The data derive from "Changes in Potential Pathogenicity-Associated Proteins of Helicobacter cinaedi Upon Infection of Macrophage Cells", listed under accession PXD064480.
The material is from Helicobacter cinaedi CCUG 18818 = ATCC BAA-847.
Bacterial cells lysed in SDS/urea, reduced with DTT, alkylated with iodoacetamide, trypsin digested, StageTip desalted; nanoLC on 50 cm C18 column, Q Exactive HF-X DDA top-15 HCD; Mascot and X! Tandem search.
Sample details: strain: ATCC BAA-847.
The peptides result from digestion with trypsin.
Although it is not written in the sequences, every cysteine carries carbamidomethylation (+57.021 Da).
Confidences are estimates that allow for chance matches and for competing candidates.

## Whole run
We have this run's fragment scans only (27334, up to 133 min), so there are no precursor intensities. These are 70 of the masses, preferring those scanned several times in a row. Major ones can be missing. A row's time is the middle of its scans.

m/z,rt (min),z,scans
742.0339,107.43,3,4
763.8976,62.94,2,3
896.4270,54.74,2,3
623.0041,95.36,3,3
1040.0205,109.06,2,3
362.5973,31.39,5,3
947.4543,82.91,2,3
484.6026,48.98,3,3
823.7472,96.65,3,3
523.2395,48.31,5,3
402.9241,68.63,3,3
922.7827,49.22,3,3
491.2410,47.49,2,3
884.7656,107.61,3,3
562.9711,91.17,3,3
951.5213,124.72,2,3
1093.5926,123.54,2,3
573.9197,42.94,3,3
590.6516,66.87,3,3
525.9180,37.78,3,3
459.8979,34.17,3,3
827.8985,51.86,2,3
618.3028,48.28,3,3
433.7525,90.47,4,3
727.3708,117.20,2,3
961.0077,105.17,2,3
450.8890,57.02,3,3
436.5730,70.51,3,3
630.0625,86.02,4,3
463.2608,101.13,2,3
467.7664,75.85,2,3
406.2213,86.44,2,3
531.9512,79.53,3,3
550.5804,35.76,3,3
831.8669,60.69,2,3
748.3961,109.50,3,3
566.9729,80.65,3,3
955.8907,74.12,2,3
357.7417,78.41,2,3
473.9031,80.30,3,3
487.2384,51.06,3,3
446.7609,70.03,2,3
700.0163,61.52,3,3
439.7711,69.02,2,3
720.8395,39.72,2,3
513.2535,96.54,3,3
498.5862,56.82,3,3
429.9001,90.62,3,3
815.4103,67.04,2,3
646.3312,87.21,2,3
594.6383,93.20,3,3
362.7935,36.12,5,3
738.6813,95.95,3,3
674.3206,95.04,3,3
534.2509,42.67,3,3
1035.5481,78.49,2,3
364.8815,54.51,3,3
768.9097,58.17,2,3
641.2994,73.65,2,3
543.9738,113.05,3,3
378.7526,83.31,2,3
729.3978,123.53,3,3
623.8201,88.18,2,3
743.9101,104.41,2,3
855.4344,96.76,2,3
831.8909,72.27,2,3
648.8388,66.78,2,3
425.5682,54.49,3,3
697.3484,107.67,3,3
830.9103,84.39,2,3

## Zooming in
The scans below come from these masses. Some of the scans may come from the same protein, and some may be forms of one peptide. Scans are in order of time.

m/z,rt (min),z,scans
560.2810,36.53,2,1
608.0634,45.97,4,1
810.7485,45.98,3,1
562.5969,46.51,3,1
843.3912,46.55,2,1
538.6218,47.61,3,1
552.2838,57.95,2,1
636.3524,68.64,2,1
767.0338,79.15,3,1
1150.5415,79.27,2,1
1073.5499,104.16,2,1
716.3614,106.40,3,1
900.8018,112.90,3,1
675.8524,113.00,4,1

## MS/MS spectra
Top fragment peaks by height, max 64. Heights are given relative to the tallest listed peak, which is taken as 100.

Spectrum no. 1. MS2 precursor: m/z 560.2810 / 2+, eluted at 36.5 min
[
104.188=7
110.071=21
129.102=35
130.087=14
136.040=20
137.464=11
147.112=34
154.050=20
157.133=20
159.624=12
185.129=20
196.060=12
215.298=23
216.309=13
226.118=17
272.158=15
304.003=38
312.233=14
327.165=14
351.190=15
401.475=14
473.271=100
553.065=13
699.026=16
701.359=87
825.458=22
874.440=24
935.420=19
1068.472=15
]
Peptide call: LASM[Oxidation]PMPQTK (confidence 99%)
Marked peaks: 129.102 y1-H2O | 130.087 y1-NH3 | 147.112 y1 | 157.133 a2 | 185.129 b2 | 226.118 int PQ | 272.158 b3 | 327.165 int PQT | 351.190 y6^2 | 473.271 y4 | 701.359 y6 | 935.420 y8

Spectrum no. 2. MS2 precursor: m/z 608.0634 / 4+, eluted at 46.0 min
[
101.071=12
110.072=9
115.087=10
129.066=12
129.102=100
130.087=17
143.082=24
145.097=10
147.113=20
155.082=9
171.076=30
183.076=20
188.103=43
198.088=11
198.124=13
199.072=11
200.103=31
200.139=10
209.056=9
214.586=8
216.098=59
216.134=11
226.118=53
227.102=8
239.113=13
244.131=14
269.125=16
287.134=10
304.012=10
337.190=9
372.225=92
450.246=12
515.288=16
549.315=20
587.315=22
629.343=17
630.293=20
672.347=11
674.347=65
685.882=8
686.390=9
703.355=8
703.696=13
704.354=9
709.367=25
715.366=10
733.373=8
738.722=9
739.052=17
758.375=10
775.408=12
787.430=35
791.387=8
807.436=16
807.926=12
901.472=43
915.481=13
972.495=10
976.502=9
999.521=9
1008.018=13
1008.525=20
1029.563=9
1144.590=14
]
Peptide call: NTAQADSKNELLDKNLSSQPQK (confidence 99%)
Marked peaks: 101.071 Q immonium | 129.102 y1-H2O | 130.087 y1-NH3 | 147.113 y1 | 188.103 a2 | 198.088 b2-H2O | 198.124 int QP-CO | 199.072 b2-NH3 | 200.103 int AQ | 216.098 b2 | 216.134 int SK | 226.118 int QP | 244.131 int DK | 269.125 b3-H2O | 287.134 b3 | 372.225 y3 | 515.288 y9^2 | 587.315 y5 | 629.343 y11^2 | 672.347 y18^3 | 674.347 y6 | 685.882 y12^2 | 686.390 y12^2 M+1 | 738.722 y20^3 | 739.052 y20^3 M+1 | 787.430 y7 | 807.436 y14^2 | 901.472 y8 | 972.495 y17^2 | 999.521 y18-NH3^2 | 1008.018 y18^2 | 1008.525 y18^2 M+1 | 1029.563 y9 | 1144.590 y10
Likely also present: HQAIVPEVANDPQENENDKASK, charge 4, m/z 609.05; its peaks: 450.246 b4 | 549.315 b5 | 775.408 b7 | 791.387 y7

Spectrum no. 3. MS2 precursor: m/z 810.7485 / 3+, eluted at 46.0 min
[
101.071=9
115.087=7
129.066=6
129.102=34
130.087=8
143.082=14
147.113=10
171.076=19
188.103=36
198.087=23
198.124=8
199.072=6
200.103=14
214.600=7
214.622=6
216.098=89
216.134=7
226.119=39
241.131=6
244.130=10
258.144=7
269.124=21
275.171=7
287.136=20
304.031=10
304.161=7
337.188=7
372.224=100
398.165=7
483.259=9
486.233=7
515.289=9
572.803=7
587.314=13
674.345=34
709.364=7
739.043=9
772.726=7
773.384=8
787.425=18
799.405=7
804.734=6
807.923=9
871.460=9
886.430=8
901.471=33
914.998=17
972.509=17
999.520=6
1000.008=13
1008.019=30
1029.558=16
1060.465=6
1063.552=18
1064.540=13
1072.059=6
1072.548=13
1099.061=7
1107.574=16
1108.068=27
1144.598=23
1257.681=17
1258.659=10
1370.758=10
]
Peptide call: NTAQADSKNELLDKNLSSQPQK at M+1 (confidence 99%)
Marked peaks: 101.071 Q immonium | 129.102 y1-H2O | 130.087 y1-NH3 | 147.113 y1 | 188.103 a2 | 198.087 b2-H2O | 198.124 int QP-CO | 199.072 b2-NH3 | 200.103 int AQ | 216.098 b2 | 216.134 int SK | 226.119 int QP | 244.130 int DK | 258.144 y2-NH3 | 269.124 b3-H2O | 275.171 y2 | 287.136 b3 | 372.224 y3 | 398.165 b4-NH3 | 483.259 y4-NH3 | 486.233 b5 | 515.289 y9^2 | 572.803 y10^2 | 587.314 y5 | 674.345 y6 | 787.425 y7 | 804.734 prec-NH3^3 | 871.460 y15^2 | 901.471 y8 | 914.998 y16^2 | 972.509 y17^2 | 999.520 y18-NH3^2 | 1008.019 y18^2 | 1029.558 y9 | 1063.552 y19-NH3^2 | 1072.059 y19^2 | 1099.061 y20-NH3^2 | 1107.574 y20^2 | 1108.068 y20^2 M+1 | 1144.598 y10 | 1257.681 y11 | 1370.758 y12

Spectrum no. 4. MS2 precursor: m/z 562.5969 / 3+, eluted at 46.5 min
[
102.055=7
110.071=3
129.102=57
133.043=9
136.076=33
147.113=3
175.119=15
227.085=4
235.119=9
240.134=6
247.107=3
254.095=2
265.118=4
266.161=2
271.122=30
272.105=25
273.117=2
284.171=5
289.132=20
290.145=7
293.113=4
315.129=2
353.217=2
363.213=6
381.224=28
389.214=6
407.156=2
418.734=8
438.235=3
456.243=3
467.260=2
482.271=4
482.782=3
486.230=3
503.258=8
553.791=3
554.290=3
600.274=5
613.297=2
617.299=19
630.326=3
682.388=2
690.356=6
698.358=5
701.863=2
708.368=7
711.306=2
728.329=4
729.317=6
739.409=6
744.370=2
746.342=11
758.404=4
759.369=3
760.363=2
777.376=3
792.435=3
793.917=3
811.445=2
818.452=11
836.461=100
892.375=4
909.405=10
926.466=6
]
Peptide call: EKINYEYENNVDR (confidence 99%)
Marked peaks: 102.055 a1 | 136.076 Y immonium | 175.119 y1 | 240.134 b2-H2O | 273.117 y2-NH3 | 290.145 y2 | 353.217 b3-H2O | 389.214 y3 | 407.156 int NYE | 467.260 b4-H2O | 486.230 y4-NH3 | 503.258 y4 | 600.274 y5-NH3 | 617.299 y5 | 630.326 b5-H2O | 728.329 y6-H2O | 729.317 y6-NH3 | 746.342 y6 | 759.369 b6-H2O | 777.376 b6 | 892.375 y7-NH3 | 909.405 y7

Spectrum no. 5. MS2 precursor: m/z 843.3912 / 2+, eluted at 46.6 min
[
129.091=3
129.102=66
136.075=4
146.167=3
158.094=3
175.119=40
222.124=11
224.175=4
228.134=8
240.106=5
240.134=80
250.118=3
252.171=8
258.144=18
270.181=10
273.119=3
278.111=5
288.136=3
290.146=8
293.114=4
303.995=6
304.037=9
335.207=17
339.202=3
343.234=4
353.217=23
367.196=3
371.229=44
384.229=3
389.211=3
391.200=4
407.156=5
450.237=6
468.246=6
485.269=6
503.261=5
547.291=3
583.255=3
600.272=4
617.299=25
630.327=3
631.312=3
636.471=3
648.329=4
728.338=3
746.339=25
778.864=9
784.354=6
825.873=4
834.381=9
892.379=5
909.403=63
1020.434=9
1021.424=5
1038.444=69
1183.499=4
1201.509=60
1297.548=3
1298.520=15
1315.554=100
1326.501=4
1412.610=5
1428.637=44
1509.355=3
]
The same neutral mass as scan 4, at another charge and at about the same time. The peaks in common include scan 4's y1, y2, y3, y4, y5, y6 and y7.
Peptide call: EKINYEYENNVDR (confidence 99%)
Marked peaks: 136.075 Y immonium | 158.094 y1-NH3 | 175.119 y1 | 228.134 int IN | 240.134 b2-H2O | 250.118 int NY-CO | 258.144 b2 | 273.119 y2-NH3 | 278.111 int NY | 290.146 y2 | 293.114 int YE | 343.234 a3 | 353.217 b3-H2O | 371.229 b3 | 389.211 y3 | 391.200 int INY | 407.156 int NYE | 468.246 b4-NH3 | 485.269 b4 | 503.261 y4 | 583.255 b9-H2O^2 | 600.272 y5-NH3 | 617.299 y5 | 630.327 b5-H2O | 631.312 b5-NH3 | 648.329 b5 | 728.338 y6-H2O | 746.339 y6 | 778.864 y12^2 | 834.381 prec-H2O^2 | 892.379 y7-NH3 | 909.403 y7 | 1020.434 y8-H2O | 1021.424 y8-NH3 | 1038.444 y8 | 1183.499 y9-H2O | 1201.509 y9 | 1298.520 y10-NH3 | 1315.554 y10 | 1428.637 y11

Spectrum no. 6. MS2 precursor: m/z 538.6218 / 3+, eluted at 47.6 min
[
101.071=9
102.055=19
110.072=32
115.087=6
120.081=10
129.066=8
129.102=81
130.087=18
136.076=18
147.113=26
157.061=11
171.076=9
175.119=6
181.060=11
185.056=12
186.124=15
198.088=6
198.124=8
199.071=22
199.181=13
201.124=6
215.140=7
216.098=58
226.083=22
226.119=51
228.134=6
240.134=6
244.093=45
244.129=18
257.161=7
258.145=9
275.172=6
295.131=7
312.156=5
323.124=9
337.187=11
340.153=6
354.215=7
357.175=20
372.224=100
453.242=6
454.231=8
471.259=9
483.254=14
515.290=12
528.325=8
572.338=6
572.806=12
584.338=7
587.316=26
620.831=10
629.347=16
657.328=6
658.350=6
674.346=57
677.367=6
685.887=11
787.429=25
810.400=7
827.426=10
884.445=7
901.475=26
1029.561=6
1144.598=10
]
Compared with scan 2, the neutral mass is about 815.38 Da lighter. Shared peaks include scan 2's y6, y7, y8, y9, y9^2, y10, y11^2 and y12^2.
Peptide call: NELLDKNLSSQPQK (confidence 99%)
Marked peaks: 101.071 Q immonium | 102.055 E immonium | 129.102 y1-H2O | 130.087 y1-NH3 | 147.113 y1 | 198.124 int QP-CO | 201.124 int LS | 216.098 a2 | 226.083 b2-H2O | 226.119 int QP | 228.134 int NL | 244.093 b2 | 244.129 int DK | 257.161 y2-H2O | 258.145 y2-NH3 | 275.172 y2 | 340.153 b3-NH3 | 354.215 y3-H2O | 357.175 b3 | 372.224 y3 | 471.259 int LDKN | 483.254 y4-NH3 | 515.290 y9^2 | 572.806 y10^2 | 587.316 y5 | 620.831 y11-NH3^2 | 629.347 y11^2 | 657.328 y6-NH3 | 674.346 y6 | 677.367 y12-NH3^2 | 685.887 y12^2 | 787.429 y7 | 810.400 b7-NH3 | 827.426 b7 | 884.445 y8-NH3 | 901.475 y8 | 1029.561 y9 | 1144.598 y10

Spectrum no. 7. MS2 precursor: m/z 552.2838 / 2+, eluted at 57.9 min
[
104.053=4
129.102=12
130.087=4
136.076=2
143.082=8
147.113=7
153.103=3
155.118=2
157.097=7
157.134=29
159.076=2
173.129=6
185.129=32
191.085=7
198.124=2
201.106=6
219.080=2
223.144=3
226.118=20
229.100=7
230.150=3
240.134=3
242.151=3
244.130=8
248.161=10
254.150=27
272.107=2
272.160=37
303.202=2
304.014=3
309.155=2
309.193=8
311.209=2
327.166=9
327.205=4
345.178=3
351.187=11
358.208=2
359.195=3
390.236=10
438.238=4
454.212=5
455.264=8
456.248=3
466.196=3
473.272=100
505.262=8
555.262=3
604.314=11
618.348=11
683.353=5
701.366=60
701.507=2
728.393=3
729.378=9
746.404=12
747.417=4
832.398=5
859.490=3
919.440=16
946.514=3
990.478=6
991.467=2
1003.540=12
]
Relative to scan 1, the neutral mass is about 15.99 Da lighter. Recurring here: scan 1's b2, b3, y1, y4, y6 and y6^2. Shifted by that mass: scan 1's y8 to 919.440.
Peptide call: LASMPMPQTK (confidence 99%)
Marked peaks: 104.053 M immonium | 129.102 y1-H2O | 130.087 y1-NH3 | 147.113 y1 | 157.134 a2 | 159.076 int AS | 185.129 b2 | 191.085 int SM-CO | 198.124 int PQ-CO | 201.106 int MP-CO | 219.080 int SM | 226.118 int PQ | 229.100 int MP | 230.150 y2-H2O | 248.161 y2 | 254.150 b3-H2O | 272.160 b3 | 309.155 int PQT-H2O | 327.166 int PQT | 351.187 y6^2 | 358.208 y3-H2O | 359.195 y3-NH3 | 454.212 int PMPQ | 455.264 y4-H2O | 456.248 y4-NH3 | 473.272 y4 | 555.262 int PMPQT | 604.314 y5 | 683.353 y6-H2O | 701.366 y6 | 832.398 y7 | 919.440 y8 | 990.478 y9

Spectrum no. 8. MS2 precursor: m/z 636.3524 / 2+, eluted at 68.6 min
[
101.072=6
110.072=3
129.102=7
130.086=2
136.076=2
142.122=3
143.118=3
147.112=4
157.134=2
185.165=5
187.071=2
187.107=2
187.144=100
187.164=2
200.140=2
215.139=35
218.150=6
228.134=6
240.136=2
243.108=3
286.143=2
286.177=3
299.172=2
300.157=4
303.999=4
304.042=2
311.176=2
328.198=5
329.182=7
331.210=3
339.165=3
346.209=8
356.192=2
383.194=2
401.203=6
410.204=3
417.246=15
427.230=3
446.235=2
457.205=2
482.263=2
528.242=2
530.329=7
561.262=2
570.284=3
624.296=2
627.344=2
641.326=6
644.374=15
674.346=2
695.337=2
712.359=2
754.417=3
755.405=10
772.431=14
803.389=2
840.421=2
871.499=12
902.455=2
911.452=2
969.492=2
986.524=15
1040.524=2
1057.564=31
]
Peptide call: TLADVQNLAQAK (confidence 99%)
Marked peaks: 101.072 Q immonium | 129.102 y1-H2O | 130.086 y1-NH3 | 147.112 y1 | 187.071 int AD | 187.144 a2 | 200.140 y2-H2O | 215.139 b2 | 218.150 y2 | 228.134 int VQ | 243.108 int QN | 286.177 b3 | 299.172 int NLA | 300.157 int LAD | 328.198 y3-H2O | 329.182 y3-NH3 | 346.209 y3 | 356.192 int QNL | 383.194 b4-H2O | 401.203 b4 | 417.246 y4 | 427.230 int QNLA | 457.205 int DVQN | 482.263 b5-H2O | 530.329 y5 | 627.344 prec-H2O^2 | 644.374 y6 | 755.405 y7-NH3 | 772.431 y7 | 871.499 y8 | 969.492 y9-NH3 | 986.524 y9 | 1057.564 y10

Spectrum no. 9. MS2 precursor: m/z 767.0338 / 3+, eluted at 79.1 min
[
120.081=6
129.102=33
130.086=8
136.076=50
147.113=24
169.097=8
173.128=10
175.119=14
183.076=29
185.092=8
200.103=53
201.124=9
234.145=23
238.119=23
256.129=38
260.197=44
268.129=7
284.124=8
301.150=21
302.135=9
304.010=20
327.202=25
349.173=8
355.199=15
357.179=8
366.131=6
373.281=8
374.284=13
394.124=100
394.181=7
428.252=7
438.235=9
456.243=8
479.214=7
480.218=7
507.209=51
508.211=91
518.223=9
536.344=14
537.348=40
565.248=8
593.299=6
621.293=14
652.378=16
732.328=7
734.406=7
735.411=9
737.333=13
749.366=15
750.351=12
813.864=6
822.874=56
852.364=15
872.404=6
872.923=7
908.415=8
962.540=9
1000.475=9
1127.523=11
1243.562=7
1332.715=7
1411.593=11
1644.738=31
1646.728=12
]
Peptide call: AQTPSAVPASFDFKDTASEDSK (confidence 90%)
Marked peaks: 120.081 F immonium | 129.102 y1-H2O | 130.086 y1-NH3 | 147.113 y1 | 183.076 b2-NH3 | 200.103 b2 | 234.145 y2 | 238.119 int PSA-H2O | 256.129 int PSA | 284.124 b3-NH3 | 301.150 b3 | 349.173 y3 | 355.199 int PSAV | 357.179 int TPSA | 518.223 int PASFD | 565.248 y5 | 737.333 y7 | 813.864 y15-H2O^2 | 822.874 y15^2 | 852.364 y8 | 872.404 y16^2 | 1127.523 y10 | 1644.738 y15

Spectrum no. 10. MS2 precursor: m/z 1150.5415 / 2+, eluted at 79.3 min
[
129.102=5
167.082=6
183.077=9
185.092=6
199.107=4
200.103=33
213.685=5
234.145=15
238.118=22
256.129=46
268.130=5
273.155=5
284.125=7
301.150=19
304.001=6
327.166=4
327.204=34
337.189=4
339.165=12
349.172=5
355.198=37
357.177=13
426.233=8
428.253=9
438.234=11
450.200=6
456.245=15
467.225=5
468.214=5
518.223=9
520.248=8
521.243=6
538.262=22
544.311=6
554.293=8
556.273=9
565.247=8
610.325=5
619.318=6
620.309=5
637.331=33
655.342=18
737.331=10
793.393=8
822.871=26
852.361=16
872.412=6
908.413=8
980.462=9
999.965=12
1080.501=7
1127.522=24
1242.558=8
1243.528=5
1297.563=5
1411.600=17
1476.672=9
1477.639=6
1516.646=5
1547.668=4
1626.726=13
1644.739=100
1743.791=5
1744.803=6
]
Peptide call: AQTPSAVPASFDFKDTASEDSK at M+1 (confidence 99%)
Marked peaks: 129.102 y1-H2O | 167.082 int PS-H2O | 183.077 b2-NH3 | 185.092 int PS | 199.107 int TP | 200.103 b2 | 234.145 y2 | 238.118 int PSA-H2O | 256.129 int PSA | 273.155 a3 | 284.125 b3-NH3 | 301.150 b3 | 327.166 int QTP | 349.172 y3 | 355.198 int PSAV | 357.177 int TPSA | 467.225 b5-H2O | 468.214 b5-NH3 | 518.223 int PASFD | 538.262 b6-H2O | 556.273 b6 | 565.247 y5 | 637.331 b7-H2O | 655.342 b7 | 737.331 y7 | 822.871 y15^2 | 852.361 y8 | 872.412 y16^2 | 980.462 y9 | 999.965 y19^2 | 1127.522 y10 | 1242.558 y11 | 1626.726 y15-H2O | 1644.739 y15 | 1743.791 y16 | 1744.803 y16 M+1

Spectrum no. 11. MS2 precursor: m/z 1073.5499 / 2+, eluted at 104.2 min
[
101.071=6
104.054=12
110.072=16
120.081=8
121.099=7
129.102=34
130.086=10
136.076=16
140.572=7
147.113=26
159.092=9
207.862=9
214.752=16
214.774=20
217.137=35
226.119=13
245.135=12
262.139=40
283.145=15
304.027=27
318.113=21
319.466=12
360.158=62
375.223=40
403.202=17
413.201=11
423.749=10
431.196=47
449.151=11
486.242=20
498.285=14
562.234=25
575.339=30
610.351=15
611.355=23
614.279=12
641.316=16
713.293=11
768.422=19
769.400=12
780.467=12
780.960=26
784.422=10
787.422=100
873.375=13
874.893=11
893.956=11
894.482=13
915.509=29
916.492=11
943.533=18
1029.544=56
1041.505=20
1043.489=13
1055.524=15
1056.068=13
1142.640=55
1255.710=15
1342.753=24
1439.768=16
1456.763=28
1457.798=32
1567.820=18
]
Peptide call: MLDAMQNSILNKPDSILDK (confidence 99%)
Marked peaks: 101.071 Q immonium | 104.054 M immonium | 129.102 y1-H2O | 130.086 y1-NH3 | 147.113 y1 | 217.137 a2 | 245.135 b2 | 262.139 y2 | 318.113 int DAM | 360.158 b3 | 375.223 y3 | 403.202 a4 | 413.201 int PDSI | 431.196 b4 | 562.234 b5 | 575.339 y5 | 641.316 int PDSILD | 769.400 y7-H2O | 784.422 y14-NH3^2 | 787.422 y7 | 915.509 y8 | 1142.640 y10 | 1255.710 y11 | 1342.753 y12 | 1439.768 y13-NH3 | 1567.820 y14-NH3

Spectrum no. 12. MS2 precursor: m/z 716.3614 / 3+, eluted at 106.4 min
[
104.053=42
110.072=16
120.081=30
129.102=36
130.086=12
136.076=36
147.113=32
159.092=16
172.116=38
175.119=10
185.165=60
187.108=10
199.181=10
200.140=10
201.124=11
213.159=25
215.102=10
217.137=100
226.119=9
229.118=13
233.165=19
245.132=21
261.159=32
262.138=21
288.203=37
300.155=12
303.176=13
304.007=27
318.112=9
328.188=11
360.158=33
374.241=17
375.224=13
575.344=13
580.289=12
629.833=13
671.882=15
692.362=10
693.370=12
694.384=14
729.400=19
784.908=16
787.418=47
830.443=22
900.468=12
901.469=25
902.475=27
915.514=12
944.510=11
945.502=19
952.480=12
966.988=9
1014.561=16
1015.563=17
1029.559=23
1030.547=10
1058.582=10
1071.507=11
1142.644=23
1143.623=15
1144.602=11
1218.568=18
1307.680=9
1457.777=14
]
Compared with scan 11, the neutral mass is about 0.98 Da heavier. Recurring here: that scan's b3, y1, y2, y3, y5, y7, y8 and y10.
Peptide call: MLDAMQN[Deamidated]SILNKPDSILDK (confidence 95%)
Marked peaks: 104.053 M immonium | 129.102 y1-H2O | 130.086 y1-NH3 | 147.113 y1 | 217.137 a2 | 245.132 b2 | 262.138 y2 | 300.155 int LDA | 318.112 int DAM | 360.158 b3 | 375.224 y3 | 575.344 y5 | 671.882 y12^2 | 729.400 y13^2 | 784.908 y14-NH3^2 | 787.418 y7 | 915.514 y8 | 1029.559 y9 | 1142.644 y10 | 1457.777 y13

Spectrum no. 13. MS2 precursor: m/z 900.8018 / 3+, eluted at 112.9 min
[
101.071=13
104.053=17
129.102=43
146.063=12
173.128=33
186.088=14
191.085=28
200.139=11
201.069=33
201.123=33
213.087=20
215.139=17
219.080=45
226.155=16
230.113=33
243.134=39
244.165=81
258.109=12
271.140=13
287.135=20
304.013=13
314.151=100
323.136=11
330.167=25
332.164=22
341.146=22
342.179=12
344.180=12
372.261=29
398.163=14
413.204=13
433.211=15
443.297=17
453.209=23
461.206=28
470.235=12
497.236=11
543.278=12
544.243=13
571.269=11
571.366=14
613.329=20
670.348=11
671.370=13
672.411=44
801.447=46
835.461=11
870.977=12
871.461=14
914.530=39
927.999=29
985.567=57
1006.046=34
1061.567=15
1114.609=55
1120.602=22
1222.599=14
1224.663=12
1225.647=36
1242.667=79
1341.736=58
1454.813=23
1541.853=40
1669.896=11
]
Peptide call: MSLETQGVNAQSLVQEALETQAKPK (confidence 99%)
Marked peaks: 101.071 Q immonium | 104.053 M immonium | 129.102 y1-H2O | 173.128 int SL-CO | 186.088 int QG | 191.085 a2 | 200.139 int AK | 201.069 b2-H2O | 201.123 int SL | 215.139 int LE-CO | 219.080 b2 | 226.155 y2-H2O | 230.113 int TQ | 243.134 int LE | 244.165 y2 | 258.109 int QE | 271.140 int GVN | 287.135 int TQG | 314.151 b3-H2O | 330.167 int SLE | 332.164 b3 | 342.179 int GVNA | 344.180 int LET | 372.261 y3 | 433.211 a4 | 443.297 y4 | 461.206 b4 | 544.243 b5-H2O | 613.329 y11-NH3^2 | 671.370 y12^2 | 801.447 y7 | 835.461 y15^2 | 870.977 y16^2 | 914.530 y8 | 927.999 y17^2 | 985.567 y9 | 1006.046 y19^2 | 1061.567 y20-NH3^2 | 1114.609 y10 | 1120.602 y21^2 | 1224.663 y11-H2O | 1225.647 y11-NH3 | 1242.667 y11 | 1341.736 y12 | 1454.813 y13 | 1541.853 y14 | 1669.896 y15

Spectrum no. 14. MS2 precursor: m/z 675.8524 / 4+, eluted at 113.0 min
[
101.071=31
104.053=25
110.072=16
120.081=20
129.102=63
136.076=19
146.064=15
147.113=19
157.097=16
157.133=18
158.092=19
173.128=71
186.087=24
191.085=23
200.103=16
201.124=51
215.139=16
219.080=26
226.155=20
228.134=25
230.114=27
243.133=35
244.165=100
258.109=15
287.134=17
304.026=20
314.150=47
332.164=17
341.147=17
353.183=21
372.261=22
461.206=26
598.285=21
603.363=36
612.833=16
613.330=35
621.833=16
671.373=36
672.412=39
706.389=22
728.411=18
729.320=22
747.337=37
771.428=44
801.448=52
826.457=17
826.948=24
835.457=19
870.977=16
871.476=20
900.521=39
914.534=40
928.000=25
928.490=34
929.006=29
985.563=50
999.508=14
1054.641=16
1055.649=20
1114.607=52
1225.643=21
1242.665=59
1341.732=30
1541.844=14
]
Same neutral mass as scan 13, at another charge and at about the same time. Recurring here: scan 13's y10, y11, y12, y12^2, y14, y15^2, y16^2 and y17^2.
Peptide call: MSLETQGVNAQSLVQEALETQAKPK (confidence 99%)
Marked peaks: 101.071 Q immonium | 104.053 M immonium | 129.102 y1-H2O | 147.113 y1 | 157.097 int GV | 158.092 int QG-CO | 173.128 int SL-CO | 186.087 int QG | 191.085 a2 | 200.103 int AQ | 201.124 int SL | 215.139 int LE-CO | 219.080 b2 | 226.155 y2-H2O | 228.134 int VQ | 230.114 int TQ | 243.133 int LE | 244.165 y2 | 258.109 int QE | 287.134 int TQG | 314.150 b3-H2O | 332.164 b3 | 372.261 y3 | 461.206 b4 | 612.833 y11-H2O^2 | 613.330 y11-NH3^2 | 621.833 y11^2 | 671.373 y12^2 | 672.412 y6 | 729.320 b7-H2O | 747.337 b7 | 771.428 y14^2 | 801.448 y7 | 826.457 y15-H2O^2 | 826.948 y15-NH3^2 | 835.457 y15^2 | 870.977 y16^2 | 871.476 y16^2 M+1 | 914.534 y8 | 928.000 y17^2 | 985.563 y9 | 1114.607 y10 | 1225.643 y11-NH3 | 1242.665 y11 | 1341.732 y12 | 1541.844 y14

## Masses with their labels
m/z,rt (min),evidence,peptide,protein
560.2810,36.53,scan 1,LASM[Oxidation]PMPQTK,Uncharacterized protein (A0AAI8MPG8)
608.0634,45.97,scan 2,NTAQADSKNELLDKNLSSQPQK,Uncharacterized protein (A0AAI8MPG8)
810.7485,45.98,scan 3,NTAQADSKNELLDKNLSSQPQK at M+1,Uncharacterized protein (A0AAI8MPG8)
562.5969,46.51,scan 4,EKINYEYENNVDR,Uncharacterized protein (A0AAI8MPG8)
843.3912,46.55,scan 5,EKINYEYENNVDR,Uncharacterized protein (A0AAI8MPG8)
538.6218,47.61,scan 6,NELLDKNLSSQPQK,Uncharacterized protein (A0AAI8MPG8)
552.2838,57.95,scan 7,LASMPMPQTK,Uncharacterized protein (A0AAI8MPG8)
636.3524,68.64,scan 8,TLADVQNLAQAK,Uncharacterized protein (A0AAI8MPG8)
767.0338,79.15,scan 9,AQTPSAVPASFDFKDTASEDSK,Uncharacterized protein (A0AAI8MPG8)
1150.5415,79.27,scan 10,AQTPSAVPASFDFKDTASEDSK at M+1,Uncharacterized protein (A0AAI8MPG8)
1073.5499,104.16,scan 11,MLDAMQNSILNKPDSILDK,Uncharacterized protein (A0AAI8MPG8)
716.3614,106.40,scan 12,MLDAMQN[Deamidated]SILNKPDSILDK,Uncharacterized protein (A0AAI8MPG8)
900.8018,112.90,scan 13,MSLETQGVNAQSLVQEALETQAKPK,Uncharacterized protein (A0AAI8MPG8)
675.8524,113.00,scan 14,MSLETQGVNAQSLVQEALETQAKPK,Uncharacterized protein (A0AAI8MPG8)

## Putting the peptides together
- Scans 1, 2, 3, 4, 5, 6, 7, 8, 9, 10, 11, 12, 13 and 14: 8 peptides of Uncharacterized protein (HCBAA847_1766, A0AAI8MPG8). These scans cover residues 1-19, 81-102, 115-136, 194-203, 214-225, 232-256 and 264-276 of its 321 residues.